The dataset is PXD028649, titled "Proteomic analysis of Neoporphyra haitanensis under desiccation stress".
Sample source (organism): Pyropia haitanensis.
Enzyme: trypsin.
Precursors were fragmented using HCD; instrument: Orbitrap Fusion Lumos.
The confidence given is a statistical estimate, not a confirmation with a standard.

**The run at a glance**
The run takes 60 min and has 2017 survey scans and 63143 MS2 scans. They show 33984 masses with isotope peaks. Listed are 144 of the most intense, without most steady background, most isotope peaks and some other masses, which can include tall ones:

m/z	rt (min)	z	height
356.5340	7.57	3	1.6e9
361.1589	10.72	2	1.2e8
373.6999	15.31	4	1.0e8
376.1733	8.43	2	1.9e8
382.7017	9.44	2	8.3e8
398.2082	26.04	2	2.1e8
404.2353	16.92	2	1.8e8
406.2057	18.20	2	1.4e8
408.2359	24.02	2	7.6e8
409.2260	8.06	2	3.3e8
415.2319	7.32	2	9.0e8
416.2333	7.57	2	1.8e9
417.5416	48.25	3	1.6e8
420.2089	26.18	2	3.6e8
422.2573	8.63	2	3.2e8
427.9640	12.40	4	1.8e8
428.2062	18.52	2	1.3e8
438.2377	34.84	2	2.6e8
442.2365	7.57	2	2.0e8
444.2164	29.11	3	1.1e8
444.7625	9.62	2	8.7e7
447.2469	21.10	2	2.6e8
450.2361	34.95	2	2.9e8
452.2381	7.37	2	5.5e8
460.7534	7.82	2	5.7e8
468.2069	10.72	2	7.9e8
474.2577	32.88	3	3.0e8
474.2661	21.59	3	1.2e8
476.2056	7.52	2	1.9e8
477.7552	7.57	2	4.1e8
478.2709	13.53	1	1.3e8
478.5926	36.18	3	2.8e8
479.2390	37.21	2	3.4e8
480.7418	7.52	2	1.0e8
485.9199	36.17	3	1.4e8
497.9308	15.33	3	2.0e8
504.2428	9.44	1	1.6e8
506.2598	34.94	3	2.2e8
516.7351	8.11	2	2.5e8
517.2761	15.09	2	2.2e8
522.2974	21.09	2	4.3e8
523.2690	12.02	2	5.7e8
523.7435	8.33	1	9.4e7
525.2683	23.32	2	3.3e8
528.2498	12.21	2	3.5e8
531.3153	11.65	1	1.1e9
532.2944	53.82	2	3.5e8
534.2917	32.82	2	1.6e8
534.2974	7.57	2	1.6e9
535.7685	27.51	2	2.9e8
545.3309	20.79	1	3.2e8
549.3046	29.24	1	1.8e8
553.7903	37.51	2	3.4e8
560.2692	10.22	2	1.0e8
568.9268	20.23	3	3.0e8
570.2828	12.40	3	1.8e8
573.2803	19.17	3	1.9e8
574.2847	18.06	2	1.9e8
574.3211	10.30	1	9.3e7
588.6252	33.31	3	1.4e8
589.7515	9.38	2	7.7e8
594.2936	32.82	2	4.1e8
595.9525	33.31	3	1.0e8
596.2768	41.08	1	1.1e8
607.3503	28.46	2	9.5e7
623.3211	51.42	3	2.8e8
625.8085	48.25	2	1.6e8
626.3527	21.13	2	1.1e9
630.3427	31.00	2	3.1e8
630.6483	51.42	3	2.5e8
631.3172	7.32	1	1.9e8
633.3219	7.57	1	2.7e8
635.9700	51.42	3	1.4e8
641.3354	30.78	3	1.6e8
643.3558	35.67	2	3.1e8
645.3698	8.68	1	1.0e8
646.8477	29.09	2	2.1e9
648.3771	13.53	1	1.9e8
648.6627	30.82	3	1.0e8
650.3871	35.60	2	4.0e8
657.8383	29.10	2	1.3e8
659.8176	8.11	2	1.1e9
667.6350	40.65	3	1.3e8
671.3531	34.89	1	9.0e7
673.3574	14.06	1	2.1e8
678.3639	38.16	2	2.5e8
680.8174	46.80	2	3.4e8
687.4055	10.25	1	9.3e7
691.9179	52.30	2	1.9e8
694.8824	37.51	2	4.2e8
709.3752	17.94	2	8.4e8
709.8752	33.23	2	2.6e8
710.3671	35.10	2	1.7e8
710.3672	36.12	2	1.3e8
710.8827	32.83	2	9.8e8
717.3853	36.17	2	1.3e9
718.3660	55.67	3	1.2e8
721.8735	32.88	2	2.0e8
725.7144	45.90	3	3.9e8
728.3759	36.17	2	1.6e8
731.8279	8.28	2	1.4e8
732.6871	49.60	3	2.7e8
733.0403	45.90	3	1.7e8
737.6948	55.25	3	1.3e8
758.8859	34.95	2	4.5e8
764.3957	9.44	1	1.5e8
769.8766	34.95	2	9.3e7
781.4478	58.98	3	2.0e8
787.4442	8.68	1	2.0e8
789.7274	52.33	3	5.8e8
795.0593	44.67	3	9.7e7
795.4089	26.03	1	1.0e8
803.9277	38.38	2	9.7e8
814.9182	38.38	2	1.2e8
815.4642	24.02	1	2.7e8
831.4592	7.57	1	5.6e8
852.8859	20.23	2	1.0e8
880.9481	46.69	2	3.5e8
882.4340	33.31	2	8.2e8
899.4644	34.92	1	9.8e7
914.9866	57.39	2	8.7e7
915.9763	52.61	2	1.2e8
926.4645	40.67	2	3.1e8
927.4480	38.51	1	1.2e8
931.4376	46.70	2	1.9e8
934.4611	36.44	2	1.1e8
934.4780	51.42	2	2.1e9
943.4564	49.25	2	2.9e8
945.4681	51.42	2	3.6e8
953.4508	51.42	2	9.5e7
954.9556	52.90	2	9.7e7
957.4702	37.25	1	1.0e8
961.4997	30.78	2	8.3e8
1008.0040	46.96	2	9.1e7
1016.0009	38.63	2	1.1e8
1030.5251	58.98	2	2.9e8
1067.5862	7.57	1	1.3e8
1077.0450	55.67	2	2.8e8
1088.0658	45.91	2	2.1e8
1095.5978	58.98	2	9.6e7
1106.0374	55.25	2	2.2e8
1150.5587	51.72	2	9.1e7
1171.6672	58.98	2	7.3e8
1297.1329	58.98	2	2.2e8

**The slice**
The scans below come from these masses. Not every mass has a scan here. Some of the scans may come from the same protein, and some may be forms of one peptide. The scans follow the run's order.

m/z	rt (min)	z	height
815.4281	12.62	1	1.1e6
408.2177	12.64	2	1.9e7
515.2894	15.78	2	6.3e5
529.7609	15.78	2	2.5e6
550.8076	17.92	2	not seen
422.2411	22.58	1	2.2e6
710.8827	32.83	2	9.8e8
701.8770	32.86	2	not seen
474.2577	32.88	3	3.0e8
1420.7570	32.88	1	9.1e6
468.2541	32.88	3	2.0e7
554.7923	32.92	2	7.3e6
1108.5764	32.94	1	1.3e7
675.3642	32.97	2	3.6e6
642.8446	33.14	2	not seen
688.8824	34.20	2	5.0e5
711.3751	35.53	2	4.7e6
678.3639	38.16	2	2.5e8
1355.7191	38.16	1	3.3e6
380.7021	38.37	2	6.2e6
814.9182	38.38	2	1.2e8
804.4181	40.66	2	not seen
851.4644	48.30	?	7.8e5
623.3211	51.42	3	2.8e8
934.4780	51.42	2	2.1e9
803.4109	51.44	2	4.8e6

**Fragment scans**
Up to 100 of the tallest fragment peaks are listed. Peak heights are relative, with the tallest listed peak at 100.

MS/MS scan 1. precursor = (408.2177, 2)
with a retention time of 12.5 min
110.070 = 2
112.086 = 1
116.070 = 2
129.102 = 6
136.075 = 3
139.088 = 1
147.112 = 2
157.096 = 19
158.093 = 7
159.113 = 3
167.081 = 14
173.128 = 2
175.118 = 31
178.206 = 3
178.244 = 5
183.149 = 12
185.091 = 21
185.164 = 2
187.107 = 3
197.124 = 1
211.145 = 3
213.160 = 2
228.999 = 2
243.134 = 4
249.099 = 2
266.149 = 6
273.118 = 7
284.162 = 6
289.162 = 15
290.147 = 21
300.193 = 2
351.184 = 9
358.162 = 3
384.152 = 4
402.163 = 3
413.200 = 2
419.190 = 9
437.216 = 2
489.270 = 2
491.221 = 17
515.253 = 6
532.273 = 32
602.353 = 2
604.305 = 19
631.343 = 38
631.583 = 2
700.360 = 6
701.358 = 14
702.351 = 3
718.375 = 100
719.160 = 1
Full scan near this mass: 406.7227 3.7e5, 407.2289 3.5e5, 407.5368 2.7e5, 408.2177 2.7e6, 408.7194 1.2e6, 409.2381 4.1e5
Labelled peaks: imm. R-NH3 at 112.086, a2 at 157.096, y1-NH3 at 158.093, SV-CO internal at 159.113, b2-H2O at 167.081, y1 at 175.118, b2 at 185.091, VL-CO internal at 185.164, SV internal at 187.107, VL internal at 213.160, LE internal at 243.134, b3-H2O at 266.149, y2-NH3 at 273.118, b3 at 284.162, y2 at 290.147, SVL internal at 300.193, LED internal at 358.162, y3-NH3 at 402.163, y3 at 419.190, y4 at 532.273, y5 at 631.343, y6-H2O at 700.360, y6 at 718.375
First choice: PSVLEDR - 99%
Protein: R-phycoerythrin beta chain (cpeB, Q0ZHI8, Pyropia haitanensis)

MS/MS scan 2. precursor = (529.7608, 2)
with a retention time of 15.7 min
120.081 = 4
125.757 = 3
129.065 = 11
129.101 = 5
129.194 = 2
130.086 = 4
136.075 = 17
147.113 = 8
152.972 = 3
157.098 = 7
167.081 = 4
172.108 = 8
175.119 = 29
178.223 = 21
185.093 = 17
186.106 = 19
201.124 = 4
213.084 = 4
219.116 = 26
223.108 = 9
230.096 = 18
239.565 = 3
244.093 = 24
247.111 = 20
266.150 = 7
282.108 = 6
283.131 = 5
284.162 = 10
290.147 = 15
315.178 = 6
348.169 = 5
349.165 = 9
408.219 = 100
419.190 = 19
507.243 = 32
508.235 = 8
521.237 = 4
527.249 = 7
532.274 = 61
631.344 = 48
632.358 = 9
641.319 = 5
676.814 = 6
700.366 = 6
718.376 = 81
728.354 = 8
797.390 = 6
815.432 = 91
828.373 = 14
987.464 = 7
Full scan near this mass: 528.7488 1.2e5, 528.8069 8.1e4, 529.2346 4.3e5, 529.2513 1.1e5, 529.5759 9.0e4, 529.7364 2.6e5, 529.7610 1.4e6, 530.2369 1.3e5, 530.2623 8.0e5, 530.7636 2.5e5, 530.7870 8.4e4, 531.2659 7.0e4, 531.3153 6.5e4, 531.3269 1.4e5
Relative to scan 1, this peptide measures about 243.09 Da heavier. Recurring here: scan 1's y1, y2, y3, y4, y5 and y6. Moved by the same mass: scan 1's b3 to 527.249 (b6 here).
Labelled peaks: b2 at 129.065, PS-CO internal at 157.098, PS-H2O internal at 167.081, y1 at 175.119, PS internal at 185.093, b3 at 244.093, PSV-H2O internal at 266.150, PSV internal at 284.162, y2 at 290.147, y7(2+) at 408.219, y3 at 419.190, p-NH3(2+) at 521.237, b6 at 527.249, y4 at 532.274, y5 at 631.344, PSVLED internal at 641.319, y6-H2O at 700.366, y6 at 718.376, y7 at 815.432, y9 at 987.464
First choice: AGDPSVLEDR - 99%
Protein: R-phycoerythrin beta chain (cpeB, Q0ZHI8, Pyropia haitanensis)

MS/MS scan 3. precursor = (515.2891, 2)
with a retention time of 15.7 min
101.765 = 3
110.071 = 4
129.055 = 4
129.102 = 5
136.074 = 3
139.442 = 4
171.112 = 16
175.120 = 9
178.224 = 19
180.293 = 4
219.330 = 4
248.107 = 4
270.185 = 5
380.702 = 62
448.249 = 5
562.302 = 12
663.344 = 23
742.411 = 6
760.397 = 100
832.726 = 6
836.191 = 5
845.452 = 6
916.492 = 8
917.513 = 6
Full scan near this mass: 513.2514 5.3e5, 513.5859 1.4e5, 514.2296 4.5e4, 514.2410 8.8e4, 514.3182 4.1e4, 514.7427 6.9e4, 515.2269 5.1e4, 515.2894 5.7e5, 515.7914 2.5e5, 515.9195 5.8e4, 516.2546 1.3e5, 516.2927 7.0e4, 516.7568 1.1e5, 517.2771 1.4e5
Labelled peaks: b2 at 171.112, y1 at 175.120, b3 at 270.185, y7(2+) at 380.702, y4 at 448.249, y5 at 562.302, y6 at 663.344, y7 at 760.397, y9 at 916.492
First choice: LGVPTNSSVR - 99%
Protein: R-phycoerythrin beta chain (cpeB, Q0ZHI8, Pyropia haitanensis)

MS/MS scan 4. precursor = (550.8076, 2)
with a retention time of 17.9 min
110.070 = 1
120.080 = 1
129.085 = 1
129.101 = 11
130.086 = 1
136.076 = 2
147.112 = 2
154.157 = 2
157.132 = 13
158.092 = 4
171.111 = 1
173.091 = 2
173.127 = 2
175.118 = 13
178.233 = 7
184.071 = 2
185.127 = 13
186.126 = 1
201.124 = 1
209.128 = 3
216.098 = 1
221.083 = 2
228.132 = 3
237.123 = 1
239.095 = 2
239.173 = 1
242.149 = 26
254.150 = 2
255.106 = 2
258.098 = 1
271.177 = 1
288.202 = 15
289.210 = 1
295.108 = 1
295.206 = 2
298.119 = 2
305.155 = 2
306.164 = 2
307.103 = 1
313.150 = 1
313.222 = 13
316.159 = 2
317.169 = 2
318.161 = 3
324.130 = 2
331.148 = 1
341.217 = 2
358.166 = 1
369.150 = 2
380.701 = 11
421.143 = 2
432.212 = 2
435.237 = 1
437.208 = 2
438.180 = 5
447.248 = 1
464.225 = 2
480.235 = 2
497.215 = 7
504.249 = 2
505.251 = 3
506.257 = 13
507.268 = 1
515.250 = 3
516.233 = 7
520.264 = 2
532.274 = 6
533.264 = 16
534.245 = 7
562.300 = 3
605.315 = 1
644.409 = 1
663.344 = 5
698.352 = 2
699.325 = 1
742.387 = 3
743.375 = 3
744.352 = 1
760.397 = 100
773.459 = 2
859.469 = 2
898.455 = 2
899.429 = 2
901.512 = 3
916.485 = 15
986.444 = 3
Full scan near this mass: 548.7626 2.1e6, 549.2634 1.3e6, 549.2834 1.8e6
Against scan 3, the neutral mass is about 71.04 Da heavier. The peaks in common include that scan's y1, y5, y6, y7, y7(2+) and y9. Shifted by that mass: scan 3's b2 to 242.149 (b3 here), b3 to 341.217 (b4 here).
Labelled peaks: a2 at 157.132, y1-NH3 at 158.092, LG internal at 171.111, y1 at 175.118, b2 at 185.127, TN internal at 216.098, b3 at 242.149, GVP internal at 254.150, PTN internal at 313.150, a4 at 313.222, b4 at 341.217, y7(2+) at 380.701, y5 at 562.300, y6 at 663.344, y7-H2O at 742.387, y7-NH3 at 743.375, y7 at 760.397, y8 at 859.469, y9 at 916.485
First choice: ALGVPTNSSVR - 99%
Protein: R-phycoerythrin beta chain (cpeB, Q0ZHI8, Pyropia haitanensis)

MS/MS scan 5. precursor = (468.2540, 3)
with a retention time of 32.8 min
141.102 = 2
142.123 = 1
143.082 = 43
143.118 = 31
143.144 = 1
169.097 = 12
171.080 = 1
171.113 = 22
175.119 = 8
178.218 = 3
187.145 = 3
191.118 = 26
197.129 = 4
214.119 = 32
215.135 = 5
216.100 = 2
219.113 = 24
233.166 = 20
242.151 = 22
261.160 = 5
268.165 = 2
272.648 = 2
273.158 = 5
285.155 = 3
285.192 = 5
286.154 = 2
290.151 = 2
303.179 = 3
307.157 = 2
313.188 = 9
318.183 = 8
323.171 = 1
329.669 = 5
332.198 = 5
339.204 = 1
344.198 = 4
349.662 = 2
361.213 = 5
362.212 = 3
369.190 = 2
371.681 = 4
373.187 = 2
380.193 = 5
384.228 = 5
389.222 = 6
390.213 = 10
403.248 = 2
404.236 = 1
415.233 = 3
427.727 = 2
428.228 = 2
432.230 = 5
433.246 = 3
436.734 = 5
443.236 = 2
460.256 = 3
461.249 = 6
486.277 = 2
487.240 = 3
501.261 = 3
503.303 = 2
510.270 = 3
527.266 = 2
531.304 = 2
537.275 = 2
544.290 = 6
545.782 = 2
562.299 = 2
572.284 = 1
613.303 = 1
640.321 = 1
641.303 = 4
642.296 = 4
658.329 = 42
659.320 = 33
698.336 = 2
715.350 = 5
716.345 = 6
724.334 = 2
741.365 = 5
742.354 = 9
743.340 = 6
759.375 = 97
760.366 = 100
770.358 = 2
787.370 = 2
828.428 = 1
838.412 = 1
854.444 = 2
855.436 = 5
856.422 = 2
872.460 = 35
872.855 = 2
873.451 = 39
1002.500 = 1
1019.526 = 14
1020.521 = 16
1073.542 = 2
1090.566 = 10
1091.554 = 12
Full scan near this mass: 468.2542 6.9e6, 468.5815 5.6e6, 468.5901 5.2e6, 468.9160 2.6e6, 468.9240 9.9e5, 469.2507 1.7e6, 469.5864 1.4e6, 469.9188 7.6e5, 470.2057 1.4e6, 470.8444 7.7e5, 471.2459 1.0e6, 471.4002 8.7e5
Labelled peaks: b2 at 143.082, AV-CO internal at 143.118, AV internal at 171.113, y1 at 175.119, AF-CO internal at 191.118, b3 at 214.119, TN internal at 216.100, AF internal at 219.113, FI-CO internal at 233.166, AAV internal at 242.151, FI internal at 261.160, y5(2+) at 272.648, a4 at 285.192, y2-NH3 at 286.154, y2 at 303.179, b4 at 313.188, VAF internal at 318.183, y6(2+) at 329.669, AFI internal at 332.198, y7-NH3(2+) at 371.681, y3-NH3 at 373.187, y7(2+) at 380.193, b5 at 384.228, AVAF internal at 389.222, y3 at 390.213, y8-H2O(2+) at 427.727, y8-H2O(2+) M+1 at 428.228, AFIT internal at 433.246, y8(2+) at 436.734, y4-H2O at 443.236, y4 at 461.249, y9-H2O(2+) at 501.261, y9(2+) at 510.270, y5-NH3 at 527.266, y10-NH3(2+) at 537.275, y5 at 544.290, y10(2+) at 545.782, y6-H2O at 640.321, y6-NH3 at 641.303, y6 at 658.329, y7-H2O at 741.365, y7-NH3 at 742.354, y7 at 759.375, y8-H2O at 854.444, y8-NH3 at 855.436, y8 at 872.460, y9-NH3 at 1002.500, y9 at 1019.526, y9 M+1 at 1020.521, y10-NH3 at 1073.542, y10 at 1090.566
First choice: AAAVAFITNT[-18.0106]ASQR - 90%
Protein: R-phycoerythrin beta chain (cpeB, Q0ZHI8, Pyropia haitanensis)

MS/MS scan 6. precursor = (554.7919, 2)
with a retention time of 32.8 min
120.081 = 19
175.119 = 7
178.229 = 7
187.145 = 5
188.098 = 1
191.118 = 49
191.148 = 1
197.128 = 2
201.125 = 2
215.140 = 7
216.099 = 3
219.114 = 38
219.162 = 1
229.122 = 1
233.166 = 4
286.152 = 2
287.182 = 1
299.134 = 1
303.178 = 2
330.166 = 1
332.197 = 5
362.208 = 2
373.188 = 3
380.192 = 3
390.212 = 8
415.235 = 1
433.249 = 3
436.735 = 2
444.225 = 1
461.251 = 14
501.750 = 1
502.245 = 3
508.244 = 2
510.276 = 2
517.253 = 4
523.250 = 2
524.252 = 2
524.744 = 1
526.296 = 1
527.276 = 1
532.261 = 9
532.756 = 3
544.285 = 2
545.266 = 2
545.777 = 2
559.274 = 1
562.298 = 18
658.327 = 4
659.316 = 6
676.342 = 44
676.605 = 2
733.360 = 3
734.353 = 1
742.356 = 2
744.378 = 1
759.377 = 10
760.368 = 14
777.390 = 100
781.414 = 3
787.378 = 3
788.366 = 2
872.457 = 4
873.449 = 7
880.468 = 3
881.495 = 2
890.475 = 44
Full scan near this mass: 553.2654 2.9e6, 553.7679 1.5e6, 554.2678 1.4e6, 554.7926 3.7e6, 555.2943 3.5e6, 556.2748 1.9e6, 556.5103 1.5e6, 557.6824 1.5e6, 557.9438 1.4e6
Against scan 5, this peptide measures about 294.17 Da lighter. The peaks in common include scan 5's y1, y2, y3 and y4.
Labelled peaks: imm. F at 120.081, y1 at 175.119, IT-CO internal at 187.145, a2 at 191.118, IT-H2O internal at 197.128, IT internal at 215.140, TN internal at 216.099, b2 at 219.114, y2-NH3 at 286.152, y2 at 303.178, b3 at 332.197, FIT internal at 362.208, y3-NH3 at 373.188, y7-H2O(2+) at 380.192, y3 at 390.212, b4-H2O at 415.235, b4 at 433.249, y8-H2O(2+) at 436.735, y4-NH3 at 444.225, y4 at 461.251, y9-H2O(2+) at 510.276, y5-H2O at 544.285, y5-NH3 at 545.266, y5 at 562.298, y6-H2O at 658.327, y6-NH3 at 659.316, y6 at 676.342, y7-H2O at 759.377, y7-NH3 at 760.368, y7 at 777.390, y8-H2O at 872.457, y8-NH3 at 873.449, y8 at 890.475
First choice: AFITNTASQR - 99%
Protein: R-phycoerythrin beta chain (cpeB, Q0ZHI8, Pyropia haitanensis)

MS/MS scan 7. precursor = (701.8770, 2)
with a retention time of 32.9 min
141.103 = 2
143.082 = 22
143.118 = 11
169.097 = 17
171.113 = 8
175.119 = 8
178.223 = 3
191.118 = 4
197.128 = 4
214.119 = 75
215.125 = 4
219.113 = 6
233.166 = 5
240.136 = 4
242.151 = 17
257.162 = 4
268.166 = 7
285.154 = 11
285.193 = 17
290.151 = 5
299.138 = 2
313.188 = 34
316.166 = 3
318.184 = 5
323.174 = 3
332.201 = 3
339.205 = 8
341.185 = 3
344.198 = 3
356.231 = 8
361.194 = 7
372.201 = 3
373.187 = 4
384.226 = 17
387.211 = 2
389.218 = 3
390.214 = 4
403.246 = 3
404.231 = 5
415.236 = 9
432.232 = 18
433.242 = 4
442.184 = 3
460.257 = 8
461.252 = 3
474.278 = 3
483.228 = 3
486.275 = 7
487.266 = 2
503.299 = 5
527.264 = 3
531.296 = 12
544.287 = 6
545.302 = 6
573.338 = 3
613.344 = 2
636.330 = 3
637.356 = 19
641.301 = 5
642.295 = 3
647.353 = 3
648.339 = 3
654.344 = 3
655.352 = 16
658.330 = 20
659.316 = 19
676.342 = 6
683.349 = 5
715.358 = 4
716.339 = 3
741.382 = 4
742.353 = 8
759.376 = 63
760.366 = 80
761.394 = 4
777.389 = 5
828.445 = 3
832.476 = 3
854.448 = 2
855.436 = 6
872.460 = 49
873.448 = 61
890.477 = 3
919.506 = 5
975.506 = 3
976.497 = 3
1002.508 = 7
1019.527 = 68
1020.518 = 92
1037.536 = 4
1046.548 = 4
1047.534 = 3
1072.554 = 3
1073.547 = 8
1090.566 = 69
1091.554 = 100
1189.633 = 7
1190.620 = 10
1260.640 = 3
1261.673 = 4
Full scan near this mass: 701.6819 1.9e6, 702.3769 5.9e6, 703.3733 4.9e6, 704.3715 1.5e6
Same neutral mass and time as scan 5, whose y3, y4, y5, y6, y7, y8, y9 and y10 recur. So it is probably the same peptide, although on its own this scan gives no match.
Labelled peaks: no assignments
First choice: no reliable match

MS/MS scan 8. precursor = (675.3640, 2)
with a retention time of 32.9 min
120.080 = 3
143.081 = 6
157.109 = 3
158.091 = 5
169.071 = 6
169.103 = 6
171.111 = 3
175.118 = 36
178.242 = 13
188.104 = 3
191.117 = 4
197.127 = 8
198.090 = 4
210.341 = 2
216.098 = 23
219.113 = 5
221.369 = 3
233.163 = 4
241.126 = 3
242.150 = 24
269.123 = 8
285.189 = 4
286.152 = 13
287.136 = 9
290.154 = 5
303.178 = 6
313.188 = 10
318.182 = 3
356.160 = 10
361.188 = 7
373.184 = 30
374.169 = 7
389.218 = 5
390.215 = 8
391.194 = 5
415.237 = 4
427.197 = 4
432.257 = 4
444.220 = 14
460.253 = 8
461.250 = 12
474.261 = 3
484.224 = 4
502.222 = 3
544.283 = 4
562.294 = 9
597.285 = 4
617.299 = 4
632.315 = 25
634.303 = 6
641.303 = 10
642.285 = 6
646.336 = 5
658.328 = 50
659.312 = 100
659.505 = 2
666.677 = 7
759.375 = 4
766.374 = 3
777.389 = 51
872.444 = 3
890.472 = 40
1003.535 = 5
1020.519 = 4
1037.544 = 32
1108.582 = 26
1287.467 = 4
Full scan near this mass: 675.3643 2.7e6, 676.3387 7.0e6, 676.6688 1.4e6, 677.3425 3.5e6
Compared with scan 6, this peptide measures about 241.14 Da heavier. The peaks in common include scan 6's y1, y2, y3, y4, y5, y7 and y8. Shifted by that mass: that scan's b2 to 460.253 (b5 here).
Labelled peaks: imm. F at 120.080, b2 at 143.081, y1-H2O at 157.109, y1-NH3 at 158.091, AV internal at 171.111, y1 at 175.118, TN-CO internal at 188.104, AF-CO internal at 191.117, TN-H2O internal at 198.090, TN internal at 216.098, AF internal at 219.113, b3 at 242.150, NTA-H2O internal at 269.123, y2-NH3 at 286.152, NTA internal at 287.136, y2 at 303.178, b4 at 313.188, VAF internal at 318.182, y3-NH3 at 373.184, NTAS internal at 374.169, AVAF internal at 389.218, y3 at 390.215, y4-NH3 at 444.220, b5 at 460.253, y4 at 461.250, y5-H2O at 544.283, y5 at 562.294, y6-H2O at 658.328, y6-NH3 at 659.312, y7-H2O at 759.375, y7 at 777.389, b9-NH3 at 872.444, y8 at 890.472, y9-NH3 at 1020.519, y9 at 1037.544, y10 at 1108.582
First choice: AAVAFITNTASQR - 99%
Protein: R-phycoerythrin beta chain (cpeB, Q0ZHI8, Pyropia haitanensis)

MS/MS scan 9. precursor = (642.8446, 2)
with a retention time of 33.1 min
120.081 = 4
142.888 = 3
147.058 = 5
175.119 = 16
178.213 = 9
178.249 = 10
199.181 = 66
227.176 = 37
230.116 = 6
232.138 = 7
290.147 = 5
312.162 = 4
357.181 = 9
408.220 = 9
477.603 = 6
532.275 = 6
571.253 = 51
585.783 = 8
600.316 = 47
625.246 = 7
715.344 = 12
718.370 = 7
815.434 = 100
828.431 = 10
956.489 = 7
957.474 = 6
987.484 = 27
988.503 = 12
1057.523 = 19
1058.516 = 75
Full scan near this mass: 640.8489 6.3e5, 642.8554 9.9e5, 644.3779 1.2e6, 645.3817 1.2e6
Against scan 2, this peptide measures about 226.17 Da heavier. Shared peaks include that scan's y1, y2, y4, y6, y7, y7(2+) and y9.
Labelled peaks: y1 at 175.119, a2 at 199.181, b2 at 227.176, y2 at 290.147, LAGD internal at 357.181, y7(2+) at 408.220, y4 at 532.275, y6 at 718.370, y7 at 815.434, y9 at 987.484, y10 at 1058.516
First choice: LLAGDPSVLEDR - 99%
Protein: R-phycoerythrin beta chain (cpeB, Q0ZHI8, Pyropia haitanensis)

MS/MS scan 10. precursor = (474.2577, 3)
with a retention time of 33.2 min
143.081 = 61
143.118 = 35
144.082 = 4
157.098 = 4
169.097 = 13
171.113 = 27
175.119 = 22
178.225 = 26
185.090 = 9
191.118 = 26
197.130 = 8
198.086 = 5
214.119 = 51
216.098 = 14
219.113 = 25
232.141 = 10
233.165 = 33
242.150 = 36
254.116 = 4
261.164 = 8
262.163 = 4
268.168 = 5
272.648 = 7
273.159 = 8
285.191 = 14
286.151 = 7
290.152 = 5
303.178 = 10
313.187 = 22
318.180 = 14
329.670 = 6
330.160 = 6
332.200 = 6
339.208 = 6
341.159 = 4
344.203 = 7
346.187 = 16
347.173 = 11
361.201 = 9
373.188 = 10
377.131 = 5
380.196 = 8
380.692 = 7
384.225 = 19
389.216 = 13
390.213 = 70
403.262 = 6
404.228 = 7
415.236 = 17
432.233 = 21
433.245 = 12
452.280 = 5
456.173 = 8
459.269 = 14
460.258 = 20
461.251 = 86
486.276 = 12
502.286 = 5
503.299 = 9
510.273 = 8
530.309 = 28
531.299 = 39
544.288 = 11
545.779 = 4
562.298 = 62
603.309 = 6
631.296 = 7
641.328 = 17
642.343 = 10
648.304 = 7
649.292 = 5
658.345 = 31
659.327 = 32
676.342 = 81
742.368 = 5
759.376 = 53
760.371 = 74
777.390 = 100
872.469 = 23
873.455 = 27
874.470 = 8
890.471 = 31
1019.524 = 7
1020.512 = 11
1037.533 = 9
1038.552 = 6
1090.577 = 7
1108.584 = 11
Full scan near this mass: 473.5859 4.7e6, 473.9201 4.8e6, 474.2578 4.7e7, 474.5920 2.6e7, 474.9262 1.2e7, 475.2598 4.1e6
Compared with scan 5, this peptide measures about 18.01 Da heavier. Shared peaks include that scan's b2, b3, b4, b5, y1, y2, y3 and y4. Moved by the same mass: that scan's y5 to 562.298, y6 to 676.342, y7 to 777.390, y8 to 890.471, y9 to 1037.533.
Labelled peaks: b2 at 143.081, AV-CO internal at 143.118, AV internal at 171.113, y1 at 175.119, AF-CO internal at 191.118, TN-H2O internal at 198.086, b3 at 214.119, TN internal at 216.098, AF internal at 219.113, AAV internal at 242.150, y5-H2O(2+) at 272.648, a4 at 285.191, y2-NH3 at 286.151, y2 at 303.178, b4 at 313.187, VAF internal at 318.180, y6-H2O(2+) at 329.670, y6-NH3(2+) at 330.160, AFI internal at 332.200, y3-NH3 at 373.188, y7-H2O(2+) at 380.196, b5 at 384.225, AVAF internal at 389.216, y3 at 390.213, AFIT internal at 433.245, y4 at 461.251, a6 at 503.299, y9-H2O(2+) at 510.273, b6 at 531.299, y5-H2O at 544.288, y10-H2O(2+) at 545.779, y5 at 562.298, y6 at 676.342, y7-H2O at 759.376, y7-NH3 at 760.371, y7 at 777.390, y8-H2O at 872.469, y8-NH3 at 873.455, y8 at 890.471, y9-H2O at 1019.524, y9-NH3 at 1020.512, y9 at 1037.533, y10-H2O at 1090.577, y10 at 1108.584
First choice: AAAVAFITNTASQR - 99%
Protein: R-phycoerythrin beta chain (cpeB, Q0ZHI8, Pyropia haitanensis)

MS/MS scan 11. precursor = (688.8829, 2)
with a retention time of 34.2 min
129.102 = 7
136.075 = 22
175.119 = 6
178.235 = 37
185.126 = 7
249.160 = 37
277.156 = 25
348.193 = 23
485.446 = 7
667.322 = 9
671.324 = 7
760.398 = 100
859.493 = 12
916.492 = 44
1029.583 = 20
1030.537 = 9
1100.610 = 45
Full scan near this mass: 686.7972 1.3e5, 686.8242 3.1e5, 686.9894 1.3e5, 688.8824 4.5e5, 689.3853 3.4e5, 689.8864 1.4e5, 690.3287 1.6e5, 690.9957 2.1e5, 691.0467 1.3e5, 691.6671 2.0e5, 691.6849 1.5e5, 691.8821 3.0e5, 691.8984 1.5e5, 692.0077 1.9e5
Relative to scan 4, the neutral mass is about 276.15 Da heavier. Shared peaks include that scan's y1, y7 and y9.
Labelled peaks: imm. Y at 136.075, y1 at 175.119, a2 at 249.160, b2 at 277.156, b3 at 348.193, y7 at 760.398, y9 at 916.492, y10 at 1029.583, y11 at 1100.610
First choice: YIALGVPTNSSVR - 90%
Protein: R-phycoerythrin beta chain (cpeB, Q0ZHI8, Pyropia haitanensis)

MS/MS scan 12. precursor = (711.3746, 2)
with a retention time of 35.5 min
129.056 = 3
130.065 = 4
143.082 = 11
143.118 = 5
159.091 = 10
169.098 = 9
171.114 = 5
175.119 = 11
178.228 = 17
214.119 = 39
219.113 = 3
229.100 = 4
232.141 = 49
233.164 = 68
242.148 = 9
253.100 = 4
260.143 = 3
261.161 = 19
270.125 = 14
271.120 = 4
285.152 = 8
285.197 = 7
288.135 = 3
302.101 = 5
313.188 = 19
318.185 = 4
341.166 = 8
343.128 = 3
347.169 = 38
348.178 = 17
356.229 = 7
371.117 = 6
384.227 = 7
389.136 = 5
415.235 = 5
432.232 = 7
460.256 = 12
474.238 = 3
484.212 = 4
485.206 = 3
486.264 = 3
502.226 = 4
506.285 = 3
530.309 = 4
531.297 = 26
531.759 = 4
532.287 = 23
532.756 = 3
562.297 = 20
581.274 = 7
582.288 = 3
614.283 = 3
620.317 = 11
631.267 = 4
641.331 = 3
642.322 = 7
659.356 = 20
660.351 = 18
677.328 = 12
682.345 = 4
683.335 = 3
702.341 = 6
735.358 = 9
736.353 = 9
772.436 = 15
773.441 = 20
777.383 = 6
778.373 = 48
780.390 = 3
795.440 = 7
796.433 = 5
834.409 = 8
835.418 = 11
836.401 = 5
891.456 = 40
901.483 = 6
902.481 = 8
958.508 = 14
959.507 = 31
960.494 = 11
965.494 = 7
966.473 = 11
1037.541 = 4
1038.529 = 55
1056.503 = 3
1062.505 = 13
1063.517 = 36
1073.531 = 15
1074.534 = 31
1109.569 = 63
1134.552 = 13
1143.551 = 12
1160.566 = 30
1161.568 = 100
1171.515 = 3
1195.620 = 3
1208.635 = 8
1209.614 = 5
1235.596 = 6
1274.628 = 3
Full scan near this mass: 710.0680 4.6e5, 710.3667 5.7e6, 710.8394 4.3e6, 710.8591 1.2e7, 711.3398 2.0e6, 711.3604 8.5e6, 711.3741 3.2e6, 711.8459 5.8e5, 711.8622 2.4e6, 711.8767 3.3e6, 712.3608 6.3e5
Against scan 10, this peptide measures about 0.98 Da heavier. Shared peaks include scan 10's b2, b3, b4, b5, b6, y1 and y5. Shifted by that mass: that scan's y6 to 677.328, y7 to 778.373, y8 to 891.456, y9 to 1038.529, y10 to 1109.569.
Labelled peaks: b2 at 143.082, y1 at 175.119, b3 at 214.119, b4 at 313.188, VAF internal at 318.185, a5 at 356.229, b5 at 384.227, b6 at 531.297, y5 at 562.297, y6 at 677.328, y7 at 778.373, y8 at 891.456, y9 at 1038.529, y10 at 1109.569, y11 at 1208.635
First choice: AAAVAFITN[+0.9840]TASQR - 99%
Protein: R-phycoerythrin beta chain (cpeB, Q0ZHI8, Pyropia haitanensis)

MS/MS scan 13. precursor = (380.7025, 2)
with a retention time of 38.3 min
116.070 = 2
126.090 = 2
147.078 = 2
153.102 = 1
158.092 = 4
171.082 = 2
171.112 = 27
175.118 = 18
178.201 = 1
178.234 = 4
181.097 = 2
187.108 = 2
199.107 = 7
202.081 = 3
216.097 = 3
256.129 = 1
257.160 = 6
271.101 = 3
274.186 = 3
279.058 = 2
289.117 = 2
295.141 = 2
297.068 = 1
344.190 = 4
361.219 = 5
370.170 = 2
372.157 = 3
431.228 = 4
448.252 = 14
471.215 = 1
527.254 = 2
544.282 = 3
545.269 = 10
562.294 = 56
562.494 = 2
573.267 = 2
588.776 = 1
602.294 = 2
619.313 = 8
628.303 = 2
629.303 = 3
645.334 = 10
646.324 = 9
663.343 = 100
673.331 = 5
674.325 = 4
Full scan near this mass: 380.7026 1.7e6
Compared with scan 3, this peptide measures about 269.17 Da lighter. Recurring here: that scan's y1, y4, y5 and y6.
Labelled peaks: y1-NH3 at 158.092, a2 at 171.112, y1 at 175.118, b2-H2O at 181.097, SV internal at 187.108, b2 at 199.107, NS internal at 202.081, TN internal at 216.097, y2-NH3 at 257.160, y2 at 274.186, b3-H2O at 295.141, y3-NH3 at 344.190, y3 at 361.219, y4-NH3 at 431.228, y4 at 448.252, y5-H2O at 544.282, y5-NH3 at 545.269, y5 at 562.294, y6-H2O at 645.334, y6-NH3 at 646.324, y6 at 663.343
First choice: PTNSSVR - 99%
Protein: R-phycoerythrin beta chain (cpeB, Q0ZHI8, Pyropia haitanensis)

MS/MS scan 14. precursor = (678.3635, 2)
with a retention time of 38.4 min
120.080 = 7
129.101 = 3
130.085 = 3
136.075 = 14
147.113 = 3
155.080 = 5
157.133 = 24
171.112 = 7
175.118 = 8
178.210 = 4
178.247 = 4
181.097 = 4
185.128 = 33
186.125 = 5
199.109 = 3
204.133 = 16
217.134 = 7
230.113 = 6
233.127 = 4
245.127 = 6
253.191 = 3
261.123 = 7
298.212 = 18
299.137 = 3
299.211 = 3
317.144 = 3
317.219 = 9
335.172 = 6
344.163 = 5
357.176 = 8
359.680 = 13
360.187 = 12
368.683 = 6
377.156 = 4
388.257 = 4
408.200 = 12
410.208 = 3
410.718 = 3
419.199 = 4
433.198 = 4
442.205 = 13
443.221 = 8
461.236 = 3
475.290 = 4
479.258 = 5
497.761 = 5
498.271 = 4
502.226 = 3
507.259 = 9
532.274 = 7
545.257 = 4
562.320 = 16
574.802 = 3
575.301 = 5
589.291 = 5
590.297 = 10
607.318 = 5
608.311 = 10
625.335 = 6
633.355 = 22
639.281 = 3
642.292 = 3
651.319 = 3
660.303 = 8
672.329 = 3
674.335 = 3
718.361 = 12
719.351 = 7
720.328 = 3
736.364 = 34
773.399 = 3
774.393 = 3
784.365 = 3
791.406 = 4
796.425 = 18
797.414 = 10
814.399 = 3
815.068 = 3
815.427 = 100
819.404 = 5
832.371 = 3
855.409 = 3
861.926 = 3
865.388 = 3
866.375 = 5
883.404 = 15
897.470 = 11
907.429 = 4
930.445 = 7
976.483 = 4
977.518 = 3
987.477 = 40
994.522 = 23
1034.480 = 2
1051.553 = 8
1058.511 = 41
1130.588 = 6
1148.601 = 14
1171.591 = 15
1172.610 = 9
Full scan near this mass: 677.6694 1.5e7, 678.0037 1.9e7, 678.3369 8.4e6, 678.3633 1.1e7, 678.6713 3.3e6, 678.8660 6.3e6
Relative to scan 9, this peptide measures about 71.04 Da heavier. Recurring here: scan 9's y1, y4, y6, y7, y9 and y10. Shifted by that mass: that scan's b2 to 298.212 (b3 here).
Labelled peaks: a2 at 157.133, y1 at 175.118, b2 at 185.128, b3 at 298.212, LAGD internal at 357.176, y4 at 532.274, y6 at 718.361, y7-H2O at 797.414, y7 at 815.427, y8 at 930.445, y9 at 987.477, y10 at 1058.511, y11 at 1171.591
First choice: ALLAGDPSVLEDR - 99%
Protein: R-phycoerythrin beta chain (cpeB, Q0ZHI8, Pyropia haitanensis)

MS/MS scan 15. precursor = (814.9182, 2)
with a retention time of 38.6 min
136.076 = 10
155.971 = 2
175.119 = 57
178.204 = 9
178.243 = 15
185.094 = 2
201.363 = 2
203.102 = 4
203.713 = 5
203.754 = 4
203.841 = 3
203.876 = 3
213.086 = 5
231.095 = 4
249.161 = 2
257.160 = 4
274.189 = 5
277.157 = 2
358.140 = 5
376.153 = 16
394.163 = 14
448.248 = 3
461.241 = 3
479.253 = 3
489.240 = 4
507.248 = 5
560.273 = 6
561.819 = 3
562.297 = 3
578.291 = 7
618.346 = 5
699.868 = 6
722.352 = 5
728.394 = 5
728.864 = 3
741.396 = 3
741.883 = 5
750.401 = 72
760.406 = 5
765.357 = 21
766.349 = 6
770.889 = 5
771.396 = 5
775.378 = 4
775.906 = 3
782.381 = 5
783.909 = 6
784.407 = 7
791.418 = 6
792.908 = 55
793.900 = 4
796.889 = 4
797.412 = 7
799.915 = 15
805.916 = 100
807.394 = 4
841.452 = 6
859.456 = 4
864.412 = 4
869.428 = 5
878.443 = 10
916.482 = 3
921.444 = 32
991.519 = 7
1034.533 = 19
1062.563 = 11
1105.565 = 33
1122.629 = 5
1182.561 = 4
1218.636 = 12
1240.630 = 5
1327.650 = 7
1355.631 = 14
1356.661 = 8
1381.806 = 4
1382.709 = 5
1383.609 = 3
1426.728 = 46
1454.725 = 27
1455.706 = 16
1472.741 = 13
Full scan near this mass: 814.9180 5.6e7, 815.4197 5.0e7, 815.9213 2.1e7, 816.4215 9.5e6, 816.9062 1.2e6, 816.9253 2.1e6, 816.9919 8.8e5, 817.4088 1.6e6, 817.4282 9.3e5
Labelled peaks: no assignments
First choice: unknown

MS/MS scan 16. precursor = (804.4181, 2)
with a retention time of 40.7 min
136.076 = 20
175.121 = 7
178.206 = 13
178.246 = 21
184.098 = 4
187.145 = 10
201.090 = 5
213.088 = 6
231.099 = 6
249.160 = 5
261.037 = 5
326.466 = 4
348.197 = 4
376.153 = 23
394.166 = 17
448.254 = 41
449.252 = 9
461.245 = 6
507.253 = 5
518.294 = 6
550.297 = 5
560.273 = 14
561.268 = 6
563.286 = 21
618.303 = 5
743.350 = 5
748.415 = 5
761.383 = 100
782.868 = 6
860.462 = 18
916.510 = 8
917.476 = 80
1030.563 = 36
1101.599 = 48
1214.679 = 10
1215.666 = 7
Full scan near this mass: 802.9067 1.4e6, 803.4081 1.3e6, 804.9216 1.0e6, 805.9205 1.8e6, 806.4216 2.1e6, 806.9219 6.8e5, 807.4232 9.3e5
Labelled peaks: imm. Y at 136.076, y1 at 175.121, b2-H2O at 213.088, b2 at 231.099, YIA internal at 348.197, b3-H2O at 376.153, b3 at 394.166, y4 at 448.254, b4 at 507.253, b5-H2O at 560.273, y5 at 563.286, y7 at 761.383, y8 at 860.462, y9 at 917.476, y10 at 1030.563, y11 at 1101.599, y12 at 1214.679
First choice: ETYIALGVPTN[+0.9840]SSVR - 99%
Protein: R-phycoerythrin beta chain (cpeB, Q0ZHI8, Pyropia haitanensis)

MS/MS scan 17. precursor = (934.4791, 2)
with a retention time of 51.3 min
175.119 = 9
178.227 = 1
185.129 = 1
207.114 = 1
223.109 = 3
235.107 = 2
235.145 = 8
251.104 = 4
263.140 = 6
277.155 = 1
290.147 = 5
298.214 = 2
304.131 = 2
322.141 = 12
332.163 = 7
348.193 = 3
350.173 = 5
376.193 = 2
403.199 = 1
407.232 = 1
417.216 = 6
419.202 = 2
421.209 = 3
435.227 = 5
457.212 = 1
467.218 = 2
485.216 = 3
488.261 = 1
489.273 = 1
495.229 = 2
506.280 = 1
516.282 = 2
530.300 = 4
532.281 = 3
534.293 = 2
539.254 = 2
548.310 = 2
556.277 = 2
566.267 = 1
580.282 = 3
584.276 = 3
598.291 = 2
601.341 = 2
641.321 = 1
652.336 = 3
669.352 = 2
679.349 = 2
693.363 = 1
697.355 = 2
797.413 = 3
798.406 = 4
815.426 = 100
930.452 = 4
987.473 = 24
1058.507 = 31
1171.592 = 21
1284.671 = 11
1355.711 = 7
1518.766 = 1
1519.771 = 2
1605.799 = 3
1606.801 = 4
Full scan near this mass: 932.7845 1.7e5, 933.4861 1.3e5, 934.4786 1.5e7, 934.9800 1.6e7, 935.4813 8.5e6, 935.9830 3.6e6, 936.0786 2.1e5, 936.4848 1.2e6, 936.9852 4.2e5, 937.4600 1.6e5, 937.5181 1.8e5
Relative to scan 14, the neutral mass is about 512.23 Da heavier. Shared peaks include scan 14's y1, y4, y7, y8, y9, y10 and y11. Moved by the same mass: scan 14's b2 to 697.355 (b6 here).
Labelled peaks: y1 at 175.119, AL internal at 185.129, YA-CO internal at 207.114, SY-CO internal at 223.109, YA internal at 235.107, a2 at 235.145, SY internal at 251.104, b2 at 263.140, y2 at 290.147, ALL internal at 298.214, SYA-H2O internal at 304.131, SYA internal at 322.141, b3-H2O at 332.163, YAL internal at 348.193, b3 at 350.173, VSYA internal at 421.209, SYAL internal at 435.227, y8-NH3(2+) at 457.212, b4-H2O at 495.229, y4 at 532.281, a5 at 556.277, b5-H2O at 566.267, b5 at 584.276, y13-H2O(2+) at 669.352, b6-H2O at 679.349, b6 at 697.355, y7-H2O at 797.413, y7-NH3 at 798.406, y7 at 815.426, y8 at 930.452, y9 at 987.473, y10 at 1058.507, y11 at 1171.592, y12 at 1284.671, y13 at 1355.711, y14 at 1518.766, y14 M+1 at 1519.771, y15 at 1605.799, y15 M+1 at 1606.801
First choice: YVSYALLAGDPSVLEDR - 99%
Protein: R-phycoerythrin beta chain (cpeB, Q0ZHI8, Pyropia haitanensis)

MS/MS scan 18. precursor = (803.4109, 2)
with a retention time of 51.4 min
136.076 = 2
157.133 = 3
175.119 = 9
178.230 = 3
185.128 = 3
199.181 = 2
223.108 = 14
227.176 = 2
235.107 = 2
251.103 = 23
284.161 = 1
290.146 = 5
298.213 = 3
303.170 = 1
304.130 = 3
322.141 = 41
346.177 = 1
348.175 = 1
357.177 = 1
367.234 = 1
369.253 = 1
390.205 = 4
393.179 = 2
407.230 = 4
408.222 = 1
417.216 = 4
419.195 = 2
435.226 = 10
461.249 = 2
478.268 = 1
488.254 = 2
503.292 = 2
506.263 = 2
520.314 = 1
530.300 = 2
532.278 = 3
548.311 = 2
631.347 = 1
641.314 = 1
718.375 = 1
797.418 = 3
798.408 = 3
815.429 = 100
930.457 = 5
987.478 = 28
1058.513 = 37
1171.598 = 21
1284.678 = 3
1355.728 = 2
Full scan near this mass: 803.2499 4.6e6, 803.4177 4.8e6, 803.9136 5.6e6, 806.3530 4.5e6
Against scan 14, the neutral mass is about 250.09 Da heavier. Shared peaks include scan 14's y1, y4, y6, y7, y8, y9, y10 and y11. Moved by the same mass: scan 14's b2 to 435.226 (b4 here), b3 to 548.311 (b5 here).
Labelled peaks: imm. Y at 136.076, AL-CO internal at 157.133, y1 at 175.119, AL internal at 185.128, LL-CO internal at 199.181, a2 at 223.108, LL internal at 227.176, YA internal at 235.107, b2 at 251.103, PSV internal at 284.161, y2 at 290.146, ALL internal at 298.213, b3-H2O at 304.130, b3 at 322.141, LAGD internal at 357.177, ALLA internal at 369.253, a4 at 407.230, y7(2+) at 408.222, b4-H2O at 417.216, y3 at 419.195, b4 at 435.226, a5 at 520.314, b5-H2O at 530.300, y4 at 532.278, b5 at 548.311, y5 at 631.347, PSVLED internal at 641.314, y6 at 718.375, y7-H2O at 797.418, y7-NH3 at 798.408, y7 at 815.429, y8 at 930.457, y9 at 987.478, y10 at 1058.513, y11 at 1171.598, y12 at 1284.678, y13 at 1355.728
First choice: SYALLAGDPSVLEDR - 99%
Protein: R-phycoerythrin beta chain (cpeB, Q0ZHI8, Pyropia haitanensis)

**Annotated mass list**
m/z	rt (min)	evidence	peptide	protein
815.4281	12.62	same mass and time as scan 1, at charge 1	PSVLEDR	cpeB
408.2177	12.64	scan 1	PSVLEDR	cpeB
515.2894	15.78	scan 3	LGVPTNSSVR	cpeB
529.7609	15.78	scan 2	AGDPSVLEDR	cpeB
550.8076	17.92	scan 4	ALGVPTNSSVR	cpeB
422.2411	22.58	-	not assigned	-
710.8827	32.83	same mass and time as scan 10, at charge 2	AAAVAFITNTASQR	cpeB
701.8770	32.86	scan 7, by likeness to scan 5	AAAVAFITNT[-18.0106]ASQR	cpeB
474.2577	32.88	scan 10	AAAVAFITNTASQR	cpeB
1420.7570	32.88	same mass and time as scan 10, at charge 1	AAAVAFITNTASQR	cpeB
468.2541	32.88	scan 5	AAAVAFITNT[-18.0106]ASQR	cpeB
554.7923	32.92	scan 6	AFITNTASQR	cpeB
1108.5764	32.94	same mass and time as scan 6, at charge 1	AFITNTASQR	cpeB
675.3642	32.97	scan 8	AAVAFITNTASQR	cpeB
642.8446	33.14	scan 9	LLAGDPSVLEDR	cpeB
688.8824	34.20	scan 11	YIALGVPTNSSVR	cpeB
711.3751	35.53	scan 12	AAAVAFITN[+0.9840]TASQR	cpeB
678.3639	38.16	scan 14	ALLAGDPSVLEDR	cpeB
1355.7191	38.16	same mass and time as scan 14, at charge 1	ALLAGDPSVLEDR	cpeB
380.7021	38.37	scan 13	PTNSSVR	cpeB
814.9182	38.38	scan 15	not assigned	-
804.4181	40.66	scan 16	ETYIALGVPTN[+0.9840]SSVR	cpeB
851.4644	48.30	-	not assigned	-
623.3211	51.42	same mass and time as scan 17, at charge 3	YVSYALLAGDPSVLEDR	cpeB
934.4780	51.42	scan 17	YVSYALLAGDPSVLEDR	cpeB
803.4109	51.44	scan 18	SYALLAGDPSVLEDR	cpeB

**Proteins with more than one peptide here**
- Scans 1, 2, 3, 4, 5, 6, 8, 9, 10, 11, 12, 13, 14, 16, 17 and 18: 14 peptides of R-phycoerythrin beta chain (cpeB, Q0ZHI8, Pyropia haitanensis). These scans cover residues 92-108, 115-129 and 136-149 of its 177 residues.